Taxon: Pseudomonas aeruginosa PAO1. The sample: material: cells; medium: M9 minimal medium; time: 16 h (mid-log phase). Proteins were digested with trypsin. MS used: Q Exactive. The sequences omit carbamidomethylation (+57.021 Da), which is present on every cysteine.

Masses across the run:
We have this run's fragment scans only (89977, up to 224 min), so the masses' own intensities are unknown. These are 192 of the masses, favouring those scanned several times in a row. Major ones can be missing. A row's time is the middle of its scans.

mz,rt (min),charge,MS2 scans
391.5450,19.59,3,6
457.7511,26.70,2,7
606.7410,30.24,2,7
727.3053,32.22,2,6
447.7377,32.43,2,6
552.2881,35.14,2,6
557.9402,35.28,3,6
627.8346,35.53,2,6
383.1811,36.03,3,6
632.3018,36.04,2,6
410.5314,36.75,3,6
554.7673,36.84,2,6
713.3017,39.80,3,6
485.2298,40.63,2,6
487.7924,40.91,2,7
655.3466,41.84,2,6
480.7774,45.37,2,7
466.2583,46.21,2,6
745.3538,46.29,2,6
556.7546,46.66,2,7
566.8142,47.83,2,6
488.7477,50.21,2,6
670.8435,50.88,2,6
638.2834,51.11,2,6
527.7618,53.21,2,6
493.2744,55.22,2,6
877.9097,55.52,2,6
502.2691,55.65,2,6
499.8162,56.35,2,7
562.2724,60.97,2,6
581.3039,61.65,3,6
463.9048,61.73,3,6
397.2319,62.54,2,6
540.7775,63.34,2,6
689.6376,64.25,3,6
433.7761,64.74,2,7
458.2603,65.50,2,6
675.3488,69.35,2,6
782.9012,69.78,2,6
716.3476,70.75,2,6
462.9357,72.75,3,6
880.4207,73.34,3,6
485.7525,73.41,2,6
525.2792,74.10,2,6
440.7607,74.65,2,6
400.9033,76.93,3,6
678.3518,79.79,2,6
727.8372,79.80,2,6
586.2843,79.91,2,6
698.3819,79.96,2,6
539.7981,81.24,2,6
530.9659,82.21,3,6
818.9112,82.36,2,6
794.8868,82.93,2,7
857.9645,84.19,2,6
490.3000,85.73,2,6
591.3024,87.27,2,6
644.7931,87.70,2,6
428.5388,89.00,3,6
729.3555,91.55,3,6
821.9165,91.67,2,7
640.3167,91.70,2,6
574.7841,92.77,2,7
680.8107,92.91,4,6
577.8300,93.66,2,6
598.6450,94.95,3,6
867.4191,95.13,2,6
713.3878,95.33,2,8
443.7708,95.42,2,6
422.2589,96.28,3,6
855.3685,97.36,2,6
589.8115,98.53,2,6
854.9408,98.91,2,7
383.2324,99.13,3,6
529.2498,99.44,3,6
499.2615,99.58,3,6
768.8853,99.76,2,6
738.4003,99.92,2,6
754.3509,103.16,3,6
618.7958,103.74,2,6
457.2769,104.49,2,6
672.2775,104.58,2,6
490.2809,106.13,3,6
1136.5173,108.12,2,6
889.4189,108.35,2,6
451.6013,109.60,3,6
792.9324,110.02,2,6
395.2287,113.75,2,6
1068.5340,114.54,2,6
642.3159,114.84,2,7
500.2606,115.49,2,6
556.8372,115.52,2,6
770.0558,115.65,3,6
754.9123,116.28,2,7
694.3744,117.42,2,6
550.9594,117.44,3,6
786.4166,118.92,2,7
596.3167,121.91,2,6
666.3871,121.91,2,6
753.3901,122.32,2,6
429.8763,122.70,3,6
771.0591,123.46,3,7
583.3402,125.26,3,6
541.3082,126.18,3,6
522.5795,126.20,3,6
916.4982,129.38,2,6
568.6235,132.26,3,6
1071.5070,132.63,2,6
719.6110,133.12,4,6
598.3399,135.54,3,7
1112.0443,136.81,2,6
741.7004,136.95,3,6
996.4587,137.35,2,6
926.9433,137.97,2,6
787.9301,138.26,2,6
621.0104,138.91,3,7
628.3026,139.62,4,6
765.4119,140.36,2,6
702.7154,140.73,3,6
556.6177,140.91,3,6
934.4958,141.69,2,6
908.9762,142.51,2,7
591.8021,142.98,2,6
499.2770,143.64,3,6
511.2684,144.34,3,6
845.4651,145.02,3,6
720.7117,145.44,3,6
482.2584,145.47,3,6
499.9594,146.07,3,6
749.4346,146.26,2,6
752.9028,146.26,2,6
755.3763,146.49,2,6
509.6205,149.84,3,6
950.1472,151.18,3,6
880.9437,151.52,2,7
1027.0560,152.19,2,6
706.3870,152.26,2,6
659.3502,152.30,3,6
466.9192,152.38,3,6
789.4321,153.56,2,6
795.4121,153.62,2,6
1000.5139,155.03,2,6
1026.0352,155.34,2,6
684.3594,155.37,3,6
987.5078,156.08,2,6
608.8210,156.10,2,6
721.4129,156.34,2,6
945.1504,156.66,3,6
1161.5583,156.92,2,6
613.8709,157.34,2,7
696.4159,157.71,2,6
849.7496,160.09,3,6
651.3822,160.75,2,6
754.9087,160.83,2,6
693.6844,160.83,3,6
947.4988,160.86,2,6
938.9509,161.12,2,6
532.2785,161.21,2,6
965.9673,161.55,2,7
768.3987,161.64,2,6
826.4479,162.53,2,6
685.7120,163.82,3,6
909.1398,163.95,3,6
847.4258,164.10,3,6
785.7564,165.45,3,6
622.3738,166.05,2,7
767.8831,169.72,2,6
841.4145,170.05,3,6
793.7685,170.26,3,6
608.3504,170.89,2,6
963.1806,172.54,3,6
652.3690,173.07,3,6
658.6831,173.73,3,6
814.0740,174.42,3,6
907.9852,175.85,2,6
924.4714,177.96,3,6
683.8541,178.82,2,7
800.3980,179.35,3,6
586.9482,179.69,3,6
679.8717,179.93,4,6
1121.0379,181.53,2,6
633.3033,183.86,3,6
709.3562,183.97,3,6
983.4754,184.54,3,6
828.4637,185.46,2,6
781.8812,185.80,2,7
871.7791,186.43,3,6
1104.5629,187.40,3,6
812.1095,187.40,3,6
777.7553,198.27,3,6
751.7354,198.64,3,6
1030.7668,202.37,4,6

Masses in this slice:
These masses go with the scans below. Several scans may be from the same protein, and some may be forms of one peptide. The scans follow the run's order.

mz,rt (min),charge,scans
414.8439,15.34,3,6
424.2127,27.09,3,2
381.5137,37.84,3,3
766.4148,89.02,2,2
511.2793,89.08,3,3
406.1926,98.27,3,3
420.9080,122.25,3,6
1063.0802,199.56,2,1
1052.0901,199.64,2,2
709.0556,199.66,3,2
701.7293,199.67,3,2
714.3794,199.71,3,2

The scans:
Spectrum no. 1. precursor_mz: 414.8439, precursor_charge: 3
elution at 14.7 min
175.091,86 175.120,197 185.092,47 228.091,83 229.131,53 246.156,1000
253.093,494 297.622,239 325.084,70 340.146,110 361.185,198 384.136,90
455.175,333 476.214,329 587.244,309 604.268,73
Fragment assignments: {"175.12": "y1", "246.16": "y2", "361.19": "y3", "476.21": "y4", "604.27": "y5", "340.15": "b3", "455.18": "b4", "228.09": "b4++", "229.13": "y2-NH3", "587.24": "y5-NH3", "175.09": "a2", "185.09": "internal PS", "253.09": "internal HD", "384.14": "internal MHD"}
Proposed peptide: AMHDPSQDDAR (prob. 0.99)
From: Succinate--CoA ligase [ADP-forming] subunit beta (sucC, P53593)

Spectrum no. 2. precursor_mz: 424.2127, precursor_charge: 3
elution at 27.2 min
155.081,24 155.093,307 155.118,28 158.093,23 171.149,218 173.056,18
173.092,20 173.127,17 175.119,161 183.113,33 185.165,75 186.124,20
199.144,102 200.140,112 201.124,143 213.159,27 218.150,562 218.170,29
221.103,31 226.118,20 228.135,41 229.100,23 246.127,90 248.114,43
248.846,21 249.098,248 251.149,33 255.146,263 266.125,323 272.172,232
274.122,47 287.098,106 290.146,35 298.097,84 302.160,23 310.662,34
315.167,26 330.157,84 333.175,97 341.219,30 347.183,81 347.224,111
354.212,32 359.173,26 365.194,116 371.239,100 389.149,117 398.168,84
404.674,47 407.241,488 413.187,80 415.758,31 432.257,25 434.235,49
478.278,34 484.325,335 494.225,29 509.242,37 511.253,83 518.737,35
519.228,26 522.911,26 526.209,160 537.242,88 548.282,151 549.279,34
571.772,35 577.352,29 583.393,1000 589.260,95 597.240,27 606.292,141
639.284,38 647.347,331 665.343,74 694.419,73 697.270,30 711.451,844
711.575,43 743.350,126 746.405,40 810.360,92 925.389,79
Fragment assignments: {"218.15": "y2", "333.18": "y3", "606.29": "y5", "743.35": "y6", "571.77": "y10++", "665.34": "b6", "413.19": "b7++", "200.14": "y2-H2O", "201.12": "y2-NH3", "315.17": "y3-H2O", "589.26": "y5-NH3", "226.12": "b2-H2O", "398.17": "b4-NH3", "511.25": "b5-NH3", "404.67": "b7-NH3++"}
Proposed peptide: KDGNLHCLDAK (prob. 0.99)
From: Succinate--CoA ligase [ADP-forming] subunit beta (sucC, P53593)
Further peaks fit a co-eluting peptide: HQVIVPR/2 at m/z 424.76, with y1 175.12, b2 266.13, y2 272.17, b3 365.19, y3 371.24, b4 478.28, y4 484.33, y5 583.39, y6 711.45

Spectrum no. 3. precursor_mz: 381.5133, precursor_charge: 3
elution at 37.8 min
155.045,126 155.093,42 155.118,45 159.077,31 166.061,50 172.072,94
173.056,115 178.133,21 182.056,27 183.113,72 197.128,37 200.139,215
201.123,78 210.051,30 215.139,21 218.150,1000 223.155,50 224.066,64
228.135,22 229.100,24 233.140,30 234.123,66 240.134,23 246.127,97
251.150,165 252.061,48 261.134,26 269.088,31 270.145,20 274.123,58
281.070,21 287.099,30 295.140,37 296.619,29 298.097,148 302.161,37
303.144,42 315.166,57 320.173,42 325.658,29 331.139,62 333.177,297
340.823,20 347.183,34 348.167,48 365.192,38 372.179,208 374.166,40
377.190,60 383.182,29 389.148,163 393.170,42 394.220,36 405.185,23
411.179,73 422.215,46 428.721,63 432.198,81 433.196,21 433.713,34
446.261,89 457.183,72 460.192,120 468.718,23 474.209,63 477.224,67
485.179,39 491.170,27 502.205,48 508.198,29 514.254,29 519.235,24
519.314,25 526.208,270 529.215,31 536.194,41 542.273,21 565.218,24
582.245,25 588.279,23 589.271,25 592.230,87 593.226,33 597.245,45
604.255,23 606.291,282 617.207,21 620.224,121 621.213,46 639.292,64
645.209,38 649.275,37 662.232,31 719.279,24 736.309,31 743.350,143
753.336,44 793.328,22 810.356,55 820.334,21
Relative to scan 2, the neutral mass is about 128.10 Da lighter. The peaks in common include that scan's y2, y3, y5 and y6.
Fragment assignments: {"218.15": "y2", "333.18": "y3", "446.26": "y4", "606.29": "y5", "743.35": "y6", "372.18": "y6++", "428.72": "y7++", "514.25": "y9++", "173.06": "b2", "287.10": "b3", "810.36": "b7", "200.14": "y2-H2O", "201.12": "y2-NH3", "315.17": "y3-H2O", "588.28": "y5-H2O", "295.14": "y5-NH3++", "477.22": "y8-NH3++", "155.05": "b2-H2O", "269.09": "b3-H2O", "519.24": "b5-H2O", "793.33": "b7-NH3", "172.07": "internal GN", "223.16": "internal LH-CO", "228.14": "internal NL", "246.13": "internal CL-CO", "251.15": "internal LH", "274.12": "internal CL", "298.10": "internal HC", "365.19": "internal NLH", "389.15": "internal CLD", "411.18": "internal LHC", "422.22": "internal GNLH", "526.21": "internal HCLD"}
Proposed peptide: DGNLHCLDAK (prob. 0.99)
From: Succinate--CoA ligase [ADP-forming] subunit beta (sucC, P53593)

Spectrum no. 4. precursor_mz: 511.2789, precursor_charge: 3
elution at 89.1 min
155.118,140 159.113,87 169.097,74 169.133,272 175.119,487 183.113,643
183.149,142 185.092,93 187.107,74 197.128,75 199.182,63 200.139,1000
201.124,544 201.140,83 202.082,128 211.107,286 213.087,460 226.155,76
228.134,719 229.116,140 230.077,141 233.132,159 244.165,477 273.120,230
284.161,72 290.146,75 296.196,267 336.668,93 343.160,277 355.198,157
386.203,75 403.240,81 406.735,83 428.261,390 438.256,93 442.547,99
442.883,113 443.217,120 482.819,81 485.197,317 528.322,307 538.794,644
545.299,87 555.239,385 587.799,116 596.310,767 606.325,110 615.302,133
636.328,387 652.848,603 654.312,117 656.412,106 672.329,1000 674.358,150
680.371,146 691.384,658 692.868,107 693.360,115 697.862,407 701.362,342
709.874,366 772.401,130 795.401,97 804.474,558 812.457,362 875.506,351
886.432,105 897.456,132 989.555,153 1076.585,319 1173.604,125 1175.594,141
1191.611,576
Fragment assignments: {"244.17": "y2", "528.32": "y4", "691.38": "y5", "804.47": "y6", "875.51": "y7", "438.26": "y7++", "989.56": "y8", "1076.59": "y9", "538.79": "y9++", "1191.61": "y10", "596.31": "y10++", "652.85": "y11++", "709.87": "y12++", "228.13": "b2", "693.36": "b12++", "226.16": "y2-H2O", "355.20": "y3-NH3", "674.36": "y5-NH3", "1173.60": "y10-H2O", "587.80": "y10-NH3++", "701.36": "y12-NH3++", "211.11": "b2-NH3", "636.33": "b11-NH3++", "200.14": "a2", "201.12": "internal ID-CO", "202.08": "internal SN", "229.12": "internal ID", "273.12": "internal SNA", "343.16": "internal NID", "386.20": "internal SNAL"}
Proposed peptide: INIDSNALYRQPK (prob. 0.99)
From: Succinate--CoA ligase [ADP-forming] subunit beta (sucC, P53593)

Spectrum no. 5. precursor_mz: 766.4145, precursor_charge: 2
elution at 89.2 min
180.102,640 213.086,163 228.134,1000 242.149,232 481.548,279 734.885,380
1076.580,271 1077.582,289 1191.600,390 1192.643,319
Same neutral mass as scan 4, in a different charge state and at about the same time. Recurring here: that scan's b2, y9 and y10.
Fragment assignments: {"1076.58": "y9", "1191.60": "y10", "228.13": "b2", "1077.58": "y9 13C"}
Proposed peptide: INIDSNALYRQPK (prob. 0.90)
From: Succinate--CoA ligase [ADP-forming] subunit beta (sucC, P53593)

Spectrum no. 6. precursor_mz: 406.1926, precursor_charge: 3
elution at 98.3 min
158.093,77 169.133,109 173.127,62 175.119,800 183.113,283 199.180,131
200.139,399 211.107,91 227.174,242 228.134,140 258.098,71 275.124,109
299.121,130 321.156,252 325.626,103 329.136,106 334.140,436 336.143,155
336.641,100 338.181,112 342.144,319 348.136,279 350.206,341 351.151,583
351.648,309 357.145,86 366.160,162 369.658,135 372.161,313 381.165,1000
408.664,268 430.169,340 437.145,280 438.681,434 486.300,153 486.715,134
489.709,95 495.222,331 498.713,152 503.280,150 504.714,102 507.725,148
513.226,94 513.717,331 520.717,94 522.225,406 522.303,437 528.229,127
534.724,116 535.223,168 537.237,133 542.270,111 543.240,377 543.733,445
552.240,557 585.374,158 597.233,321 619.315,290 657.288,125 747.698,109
Against scan 4, the neutral mass is about 315.26 Da lighter. Recurring here: that scan's b2. Shifted by that mass, divided by the ion's charge: scan 4's y10++ to 438.68 (y7++ here), y11++ to 495.22 (y8++ here), y12++ to 552.24 (y9++ here).
Fragment assignments: {"175.12": "y1", "338.18": "y2", "522.30": "y4", "438.68": "y7++", "495.22": "y8++", "552.24": "y9++", "228.13": "b2", "158.09": "y1-NH3", "321.16": "y2-NH3", "619.32": "y5-NH3", "430.17": "y7-NH3++", "543.24": "y9-H2O++", "543.73": "y9-NH3++", "211.11": "b2-NH3", "200.14": "a2"}
Proposed peptide: INIDSNALYR with a calcium ion in place of two protons (+37.947 Da); the site is not settled (prob. 0.90)
From: Succinate--CoA ligase [ADP-forming] subunit beta (sucC, P53593)

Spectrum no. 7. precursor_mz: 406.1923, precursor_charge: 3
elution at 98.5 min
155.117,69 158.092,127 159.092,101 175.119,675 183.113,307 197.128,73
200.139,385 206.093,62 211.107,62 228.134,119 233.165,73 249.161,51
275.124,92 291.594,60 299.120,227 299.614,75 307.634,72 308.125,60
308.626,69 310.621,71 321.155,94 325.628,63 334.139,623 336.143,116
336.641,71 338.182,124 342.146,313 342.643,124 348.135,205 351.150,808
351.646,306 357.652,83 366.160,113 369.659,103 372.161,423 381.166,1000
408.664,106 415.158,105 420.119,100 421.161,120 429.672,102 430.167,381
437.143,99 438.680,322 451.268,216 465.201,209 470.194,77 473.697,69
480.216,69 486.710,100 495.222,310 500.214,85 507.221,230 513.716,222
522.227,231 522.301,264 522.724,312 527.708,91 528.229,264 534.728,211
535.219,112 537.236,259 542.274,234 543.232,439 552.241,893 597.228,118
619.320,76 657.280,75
Same precursor as scan 6 and at about the same time. Recurring here: that scan's b2, y1, y2, y4, y7++, y8++ and y9++.
Fragment assignments: {"175.12": "y1", "338.18": "y2", "451.27": "y3", "522.30": "y4", "438.68": "y7++", "495.22": "y8++", "552.24": "y9++", "228.13": "b2", "158.09": "y1-NH3", "321.16": "y2-NH3", "619.32": "y5-NH3", "429.67": "y7-H2O++", "430.17": "y7-NH3++", "486.71": "y8-NH3++", "543.23": "y9-H2O++", "211.11": "b2-NH3", "200.14": "a2"}
Proposed peptide: INIDSNALYR and a calcium ion in place of two protons (+37.947 Da), position not fixed by the fragments (prob. 0.90)
From: Succinate--CoA ligase [ADP-forming] subunit beta (sucC, P53593)

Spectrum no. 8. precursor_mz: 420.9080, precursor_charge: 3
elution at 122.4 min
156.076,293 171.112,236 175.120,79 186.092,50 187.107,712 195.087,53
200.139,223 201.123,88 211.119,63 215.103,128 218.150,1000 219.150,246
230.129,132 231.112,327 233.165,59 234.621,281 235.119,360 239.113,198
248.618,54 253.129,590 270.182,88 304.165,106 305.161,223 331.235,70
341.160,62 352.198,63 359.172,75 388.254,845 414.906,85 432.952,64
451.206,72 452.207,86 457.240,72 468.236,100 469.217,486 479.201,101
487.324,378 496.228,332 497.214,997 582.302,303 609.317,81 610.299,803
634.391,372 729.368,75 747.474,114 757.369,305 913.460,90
Fragment assignments: {"218.15": "y2", "331.24": "y3", "388.25": "y4", "487.32": "y5", "634.39": "y6", "747.47": "y7", "200.14": "y2-H2O", "201.12": "y2-NH3", "359.17": "b3-H2O", "496.23": "b4-H2O", "497.21": "b4-NH3", "248.62": "b4-H2O++", "609.32": "b5-H2O", "610.30": "b5-NH3", "305.16": "b5-H2O++", "757.37": "b6-NH3", "913.46": "b8-NH3", "414.91": "precursor-H2O+++", "171.11": "internal GL", "211.12": "internal TH-CO", "239.11": "internal TH", "270.18": "internal VGL", "304.17": "internal FVG", "352.20": "internal THI"}
Proposed peptide: QFTHIFVGLAK (prob. 0.99)
From: Succinate--CoA ligase [ADP-forming] subunit beta (sucC, P53593)

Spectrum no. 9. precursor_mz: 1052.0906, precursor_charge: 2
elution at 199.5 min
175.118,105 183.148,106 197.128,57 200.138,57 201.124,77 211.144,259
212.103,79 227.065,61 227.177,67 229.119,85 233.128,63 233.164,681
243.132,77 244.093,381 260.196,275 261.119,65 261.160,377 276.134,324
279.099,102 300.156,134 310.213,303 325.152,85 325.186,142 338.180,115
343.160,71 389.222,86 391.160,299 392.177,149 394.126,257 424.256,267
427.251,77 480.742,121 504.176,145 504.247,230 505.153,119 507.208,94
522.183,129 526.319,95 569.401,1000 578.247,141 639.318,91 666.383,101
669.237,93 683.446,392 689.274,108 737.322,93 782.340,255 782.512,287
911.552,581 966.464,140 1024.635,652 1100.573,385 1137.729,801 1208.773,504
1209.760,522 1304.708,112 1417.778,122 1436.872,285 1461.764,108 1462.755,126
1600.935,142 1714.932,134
Fragment assignments: {"260.20": "y2", "569.40": "y5", "683.45": "y6", "782.51": "y7", "911.55": "y8", "1024.64": "y9", "1137.73": "y10", "1208.77": "y11", "1436.87": "y13", "1714.93": "y15", "261.16": "b2", "389.22": "b3", "504.25": "b4", "782.34": "b6", "966.46": "b8", "233.16": "a2", "183.15": "internal PL-CO", "201.12": "internal DL-CO", "211.14": "internal PL", "212.10": "internal NP", "227.18": "internal LL", "229.12": "internal DL", "243.13": "internal LE", "244.09": "internal QD", "276.13": "internal FQ", "279.10": "internal DY", "300.16": "internal DLA", "310.21": "internal PLV", "325.15": "internal EVN-H2O", "325.19": "internal NPL", "343.16": "internal EVN", "391.16": "internal FQD", "394.13": "internal DYD", "424.26": "internal VNPL", "507.21": "internal DYDL", "522.18": "internal QDYD"}
Proposed peptide: LFQDYDLALLEVNPLVIK (prob. 0.99)
From: Succinate--CoA ligase [ADP-forming] subunit beta (sucC, P53593)

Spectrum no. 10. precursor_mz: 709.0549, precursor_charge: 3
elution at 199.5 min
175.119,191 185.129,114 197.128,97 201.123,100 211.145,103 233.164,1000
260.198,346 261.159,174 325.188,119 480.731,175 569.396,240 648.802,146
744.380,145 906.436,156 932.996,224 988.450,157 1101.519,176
Fragment assignments: {"260.20": "y2", "569.40": "y5", "933.00": "y16++", "261.16": "b2", "988.45": "b8", "1101.52": "b9", "233.16": "a2", "185.13": "internal LA", "211.15": "internal PL", "325.19": "internal NPL"}
Proposed peptide: LFQDYDLALLEVNPLVIK with a sodium ion in place of a proton (+21.982 Da); the site is not settled (prob. 0.40)
From: Succinate--CoA ligase [ADP-forming] subunit beta (sucC, P53593), if the peptide is right

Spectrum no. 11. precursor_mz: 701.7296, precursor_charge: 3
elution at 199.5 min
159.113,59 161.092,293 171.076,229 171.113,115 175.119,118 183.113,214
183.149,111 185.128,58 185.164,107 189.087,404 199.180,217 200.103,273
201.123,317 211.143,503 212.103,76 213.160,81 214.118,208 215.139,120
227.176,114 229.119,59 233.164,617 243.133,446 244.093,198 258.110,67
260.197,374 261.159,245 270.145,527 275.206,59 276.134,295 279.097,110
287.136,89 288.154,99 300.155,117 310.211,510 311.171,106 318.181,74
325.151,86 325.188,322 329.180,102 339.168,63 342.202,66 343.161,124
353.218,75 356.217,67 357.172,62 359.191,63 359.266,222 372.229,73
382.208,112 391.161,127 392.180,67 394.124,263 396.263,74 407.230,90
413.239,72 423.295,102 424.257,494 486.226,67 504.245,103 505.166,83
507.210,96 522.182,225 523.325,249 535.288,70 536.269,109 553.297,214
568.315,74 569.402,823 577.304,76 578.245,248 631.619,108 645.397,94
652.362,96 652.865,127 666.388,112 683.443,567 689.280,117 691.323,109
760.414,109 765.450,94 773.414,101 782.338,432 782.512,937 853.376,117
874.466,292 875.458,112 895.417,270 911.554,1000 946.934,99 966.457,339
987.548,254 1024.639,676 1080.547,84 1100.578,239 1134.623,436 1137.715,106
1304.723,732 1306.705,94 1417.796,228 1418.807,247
Same neutral mass as scan 9, in a different charge state and at about the same time. Shared peaks include scan 9's b8, y2, y5, y6, y7, y8, y9 and y10.
Fragment assignments: {"260.20": "y2", "359.27": "y3", "569.40": "y5", "683.44": "y6", "782.51": "y7", "911.55": "y8", "1024.64": "y9", "1137.72": "y10", "261.16": "b2", "504.25": "b4", "782.34": "b6", "895.42": "b7", "966.46": "b8", "233.16": "a2", "300.16": "internal DLA", "310.21": "internal PLV", "311.17": "internal VNP", "325.15": "internal EVN-H2O", "325.19": "internal NPL", "342.20": "internal LEV", "343.16": "internal EVN", "356.22": "internal LLE", "391.16": "internal FQD", "392.18": "internal YDL", "394.12": "internal DYD", "413.24": "internal DLAL", "423.30": "internal PLVI", "424.26": "internal VNPL", "507.21": "internal DYDL", "522.18": "internal QDYD"}
Proposed peptide: LFQDYDLALLEVNPLVIK (prob. 0.99)
From: Succinate--CoA ligase [ADP-forming] subunit beta (sucC, P53593)
Further peaks fit a co-eluting peptide: TSVAQSLIGLFLNDQELKK/3 at m/z 702.06, with b2 189.09, y2 275.21, b3 288.15, b4 359.19, y6 760.41, y7 874.47, y8 987.55, y11 1304.72, y12 1417.80

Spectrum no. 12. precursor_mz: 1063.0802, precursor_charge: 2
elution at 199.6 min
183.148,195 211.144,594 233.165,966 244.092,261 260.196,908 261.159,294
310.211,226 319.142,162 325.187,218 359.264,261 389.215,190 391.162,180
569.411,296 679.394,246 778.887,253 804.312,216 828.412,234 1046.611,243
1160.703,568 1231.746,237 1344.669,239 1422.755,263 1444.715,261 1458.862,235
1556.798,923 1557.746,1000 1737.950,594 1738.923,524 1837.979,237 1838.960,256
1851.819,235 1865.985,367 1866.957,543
Fragment assignments: {"260.20": "y2", "359.26": "y3", "569.41": "y5", "1046.61": "y9", "1458.86": "y13", "261.16": "b2", "389.22": "b3", "1865.99": "b16", "233.17": "a2", "310.21": "internal PLV", "325.19": "internal NPL", "391.16": "internal FQD"}
Proposed peptide: LFQDYDLALLEVNPLVIK + a sodium ion in place of a proton (+21.982 Da) (site open) (prob. 0.40)
From: Succinate--CoA ligase [ADP-forming] subunit beta (sucC, P53593), if the peptide is right

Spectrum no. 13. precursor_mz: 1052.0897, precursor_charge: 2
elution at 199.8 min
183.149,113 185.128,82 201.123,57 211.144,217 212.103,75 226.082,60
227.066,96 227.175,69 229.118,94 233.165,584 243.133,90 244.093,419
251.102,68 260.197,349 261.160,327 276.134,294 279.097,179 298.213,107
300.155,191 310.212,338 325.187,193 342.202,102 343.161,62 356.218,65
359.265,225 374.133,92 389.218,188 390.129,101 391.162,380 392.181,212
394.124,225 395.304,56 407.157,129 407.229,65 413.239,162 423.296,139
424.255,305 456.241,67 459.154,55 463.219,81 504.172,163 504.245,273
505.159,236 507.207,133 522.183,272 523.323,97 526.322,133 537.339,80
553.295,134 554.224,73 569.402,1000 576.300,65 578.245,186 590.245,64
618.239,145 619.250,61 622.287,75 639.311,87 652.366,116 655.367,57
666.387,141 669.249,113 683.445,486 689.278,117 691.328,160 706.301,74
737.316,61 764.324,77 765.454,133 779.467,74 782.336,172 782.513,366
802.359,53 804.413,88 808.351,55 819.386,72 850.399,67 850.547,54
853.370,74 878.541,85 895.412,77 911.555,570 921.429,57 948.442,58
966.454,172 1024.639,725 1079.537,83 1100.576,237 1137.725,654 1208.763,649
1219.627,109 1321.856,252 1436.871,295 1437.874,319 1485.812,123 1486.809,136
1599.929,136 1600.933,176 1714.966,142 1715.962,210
The same precursor as scan 9 and at about the same time. Shared peaks include scan 9's y6, y7, y8, y9, y10, y11, y13 and y15.
Fragment assignments: {"260.20": "y2", "359.27": "y3", "569.40": "y5", "683.45": "y6", "782.51": "y7", "911.56": "y8", "1024.64": "y9", "1137.73": "y10", "1208.76": "y11", "1321.86": "y12", "1436.87": "y13", "1599.93": "y14", "1714.97": "y15", "261.16": "b2", "389.22": "b3", "504.25": "b4", "782.34": "b6", "895.41": "b7", "966.45": "b8", "1079.54": "b9", "764.32": "b6-H2O", "948.44": "b8-H2O", "233.17": "a2", "183.15": "internal PL-CO", "185.13": "internal LA", "201.12": "internal DL-CO", "211.14": "internal PL", "212.10": "internal NP", "227.18": "internal LL", "229.12": "internal DL", "243.13": "internal LE", "244.09": "internal QD", "251.10": "internal DY-CO", "276.13": "internal FQ", "279.10": "internal DY", "298.21": "internal LAL", "300.16": "internal DLA", "310.21": "internal PLV", "325.19": "internal NPL", "342.20": "internal LEV", "343.16": "internal EVN", "356.22": "internal LLE", "391.16": "internal FQD", "392.18": "internal YDL", "394.12": "internal DYD", "407.16": "internal QDY", "413.24": "internal DLAL", "423.30": "internal PLVI", "424.26": "internal VNPL", "463.22": "internal YDLA", "507.21": "internal DYDL", "522.18": "internal QDYD", "554.22": "internal FQDY", "1437.87": "y13 13C", "1600.93": "y14 13C", "1715.96": "y15 13C"}
Proposed peptide: LFQDYDLALLEVNPLVIK (prob. 0.99)
From: Succinate--CoA ligase [ADP-forming] subunit beta (sucC, P53593)

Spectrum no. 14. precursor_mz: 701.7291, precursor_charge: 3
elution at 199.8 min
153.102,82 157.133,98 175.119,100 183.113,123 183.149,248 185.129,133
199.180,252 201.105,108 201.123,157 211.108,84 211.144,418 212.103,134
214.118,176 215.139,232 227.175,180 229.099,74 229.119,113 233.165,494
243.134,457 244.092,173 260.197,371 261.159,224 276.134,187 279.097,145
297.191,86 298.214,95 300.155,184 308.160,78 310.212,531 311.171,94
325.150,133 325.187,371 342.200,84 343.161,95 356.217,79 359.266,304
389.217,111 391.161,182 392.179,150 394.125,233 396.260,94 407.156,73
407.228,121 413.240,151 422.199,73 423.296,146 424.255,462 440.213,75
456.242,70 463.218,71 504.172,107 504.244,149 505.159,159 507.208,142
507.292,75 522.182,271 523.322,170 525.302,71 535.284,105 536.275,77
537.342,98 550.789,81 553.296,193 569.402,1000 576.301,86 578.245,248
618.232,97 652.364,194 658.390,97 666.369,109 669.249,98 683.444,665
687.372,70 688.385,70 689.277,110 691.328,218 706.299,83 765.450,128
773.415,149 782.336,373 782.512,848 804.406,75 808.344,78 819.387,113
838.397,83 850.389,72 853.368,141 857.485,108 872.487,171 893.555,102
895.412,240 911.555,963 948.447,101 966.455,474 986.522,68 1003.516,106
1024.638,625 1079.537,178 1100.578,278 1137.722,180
The same neutral mass as scan 13, at another charge and at about the same time. Recurring here: scan 13's y2, y3, y5, y6, y7, y8, y9 and y10.
Fragment assignments: {"260.20": "y2", "359.27": "y3", "569.40": "y5", "683.44": "y6", "782.51": "y7", "911.56": "y8", "1024.64": "y9", "1137.72": "y10", "261.16": "b2", "389.22": "b3", "504.24": "b4", "782.34": "b6", "895.41": "b7", "966.46": "b8", "1079.54": "b9", "948.45": "b8-H2O", "233.17": "a2", "298.21": "internal LAL", "300.16": "internal DLA", "310.21": "internal PLV", "311.17": "internal VNP", "325.15": "internal EVN-H2O", "325.19": "internal NPL", "342.20": "internal LEV", "343.16": "internal EVN", "356.22": "internal LLE", "391.16": "internal FQD", "392.18": "internal YDL", "394.13": "internal DYD", "407.16": "internal QDY", "413.24": "internal DLAL", "423.30": "internal PLVI", "424.26": "internal VNPL", "440.21": "internal EVNP", "456.24": "internal LEVN", "463.22": "internal YDLA", "507.21": "internal DYDL", "522.18": "internal QDYD"}
Proposed peptide: LFQDYDLALLEVNPLVIK (prob. 0.99)
From: Succinate--CoA ligase [ADP-forming] subunit beta (sucC, P53593)
Further peaks fit a co-eluting peptide: FGLEGGESLIPMVDEIIQR/3 at m/z 701.70, with y1 175.12, y5 658.39, y6 773.42, y7 872.49, y8 1003.52, y9 1100.58

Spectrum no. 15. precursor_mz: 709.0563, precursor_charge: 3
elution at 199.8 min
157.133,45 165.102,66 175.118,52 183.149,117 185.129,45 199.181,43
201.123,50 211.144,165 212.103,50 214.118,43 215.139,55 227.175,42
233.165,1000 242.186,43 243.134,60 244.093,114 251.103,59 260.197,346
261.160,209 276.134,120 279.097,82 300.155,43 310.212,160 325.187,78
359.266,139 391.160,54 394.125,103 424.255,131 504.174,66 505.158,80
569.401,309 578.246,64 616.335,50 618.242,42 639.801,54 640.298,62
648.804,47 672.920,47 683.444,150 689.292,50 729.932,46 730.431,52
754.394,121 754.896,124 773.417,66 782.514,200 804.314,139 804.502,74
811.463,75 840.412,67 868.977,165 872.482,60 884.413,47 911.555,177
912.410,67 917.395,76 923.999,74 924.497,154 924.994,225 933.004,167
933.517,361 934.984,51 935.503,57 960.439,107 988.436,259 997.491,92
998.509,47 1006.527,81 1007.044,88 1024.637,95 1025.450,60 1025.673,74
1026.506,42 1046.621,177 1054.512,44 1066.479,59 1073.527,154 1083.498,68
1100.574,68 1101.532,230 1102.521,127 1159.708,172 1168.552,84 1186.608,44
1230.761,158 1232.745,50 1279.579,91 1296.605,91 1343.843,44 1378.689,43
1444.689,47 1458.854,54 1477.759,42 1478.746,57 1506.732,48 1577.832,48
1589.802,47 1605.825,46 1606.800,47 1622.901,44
Fragment assignments: none
Proposed peptide: unknown

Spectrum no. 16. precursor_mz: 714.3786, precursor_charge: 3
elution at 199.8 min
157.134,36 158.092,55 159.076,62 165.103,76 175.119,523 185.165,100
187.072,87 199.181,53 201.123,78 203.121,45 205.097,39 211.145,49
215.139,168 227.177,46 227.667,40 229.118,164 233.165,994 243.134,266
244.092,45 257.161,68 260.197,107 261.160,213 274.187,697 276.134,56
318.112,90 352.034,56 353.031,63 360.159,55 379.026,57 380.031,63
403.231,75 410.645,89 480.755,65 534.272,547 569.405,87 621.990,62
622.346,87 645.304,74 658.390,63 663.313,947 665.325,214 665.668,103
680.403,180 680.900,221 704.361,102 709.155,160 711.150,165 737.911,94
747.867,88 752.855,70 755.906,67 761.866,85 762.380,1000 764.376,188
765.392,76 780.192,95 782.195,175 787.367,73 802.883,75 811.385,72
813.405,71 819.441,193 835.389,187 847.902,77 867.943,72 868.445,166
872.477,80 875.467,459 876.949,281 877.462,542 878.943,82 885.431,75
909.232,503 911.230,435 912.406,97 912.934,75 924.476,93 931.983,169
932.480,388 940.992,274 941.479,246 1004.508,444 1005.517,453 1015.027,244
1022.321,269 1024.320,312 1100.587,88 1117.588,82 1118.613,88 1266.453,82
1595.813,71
Fragment assignments: none
Proposed peptide: none found

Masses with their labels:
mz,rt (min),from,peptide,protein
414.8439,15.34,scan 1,AMHDPSQDDAR,sucC
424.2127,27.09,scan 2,KDGNLHCLDAK,sucC
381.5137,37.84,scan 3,DGNLHCLDAK,sucC
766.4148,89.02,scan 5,INIDSNALYRQPK,sucC
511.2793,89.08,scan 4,INIDSNALYRQPK,sucC
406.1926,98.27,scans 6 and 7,"INIDSNALYR and a calcium ion in place of two protons (+37.947 Da), position not fixed by the fragments",sucC
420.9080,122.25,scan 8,QFTHIFVGLAK,sucC
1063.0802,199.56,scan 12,LFQDYDLALLEVNPLVIK with a sodium ion in place of a proton (+21.982 Da); the site is not settled (only a guess),"sucC, if the peptide is right"
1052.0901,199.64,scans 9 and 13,LFQDYDLALLEVNPLVIK,sucC
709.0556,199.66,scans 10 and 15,"LFQDYDLALLEVNPLVIK, carrying a sodium ion in place of a proton (+21.982 Da) at an undetermined site (only a guess)","sucC, if the peptide is right"
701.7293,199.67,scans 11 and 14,LFQDYDLALLEVNPLVIK,sucC
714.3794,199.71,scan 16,unlabelled,-

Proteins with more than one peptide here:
- Scans 1, 2, 3, 4, 5, 6, 7, 8, 9, 11, 13 and 14: 7 peptides of Succinate--CoA ligase [ADP-forming] subunit beta (sucC, P53593). These scans cover residues 176-228 and 231-241 of its 388 residues. Scans 10 and 12 may belong here too.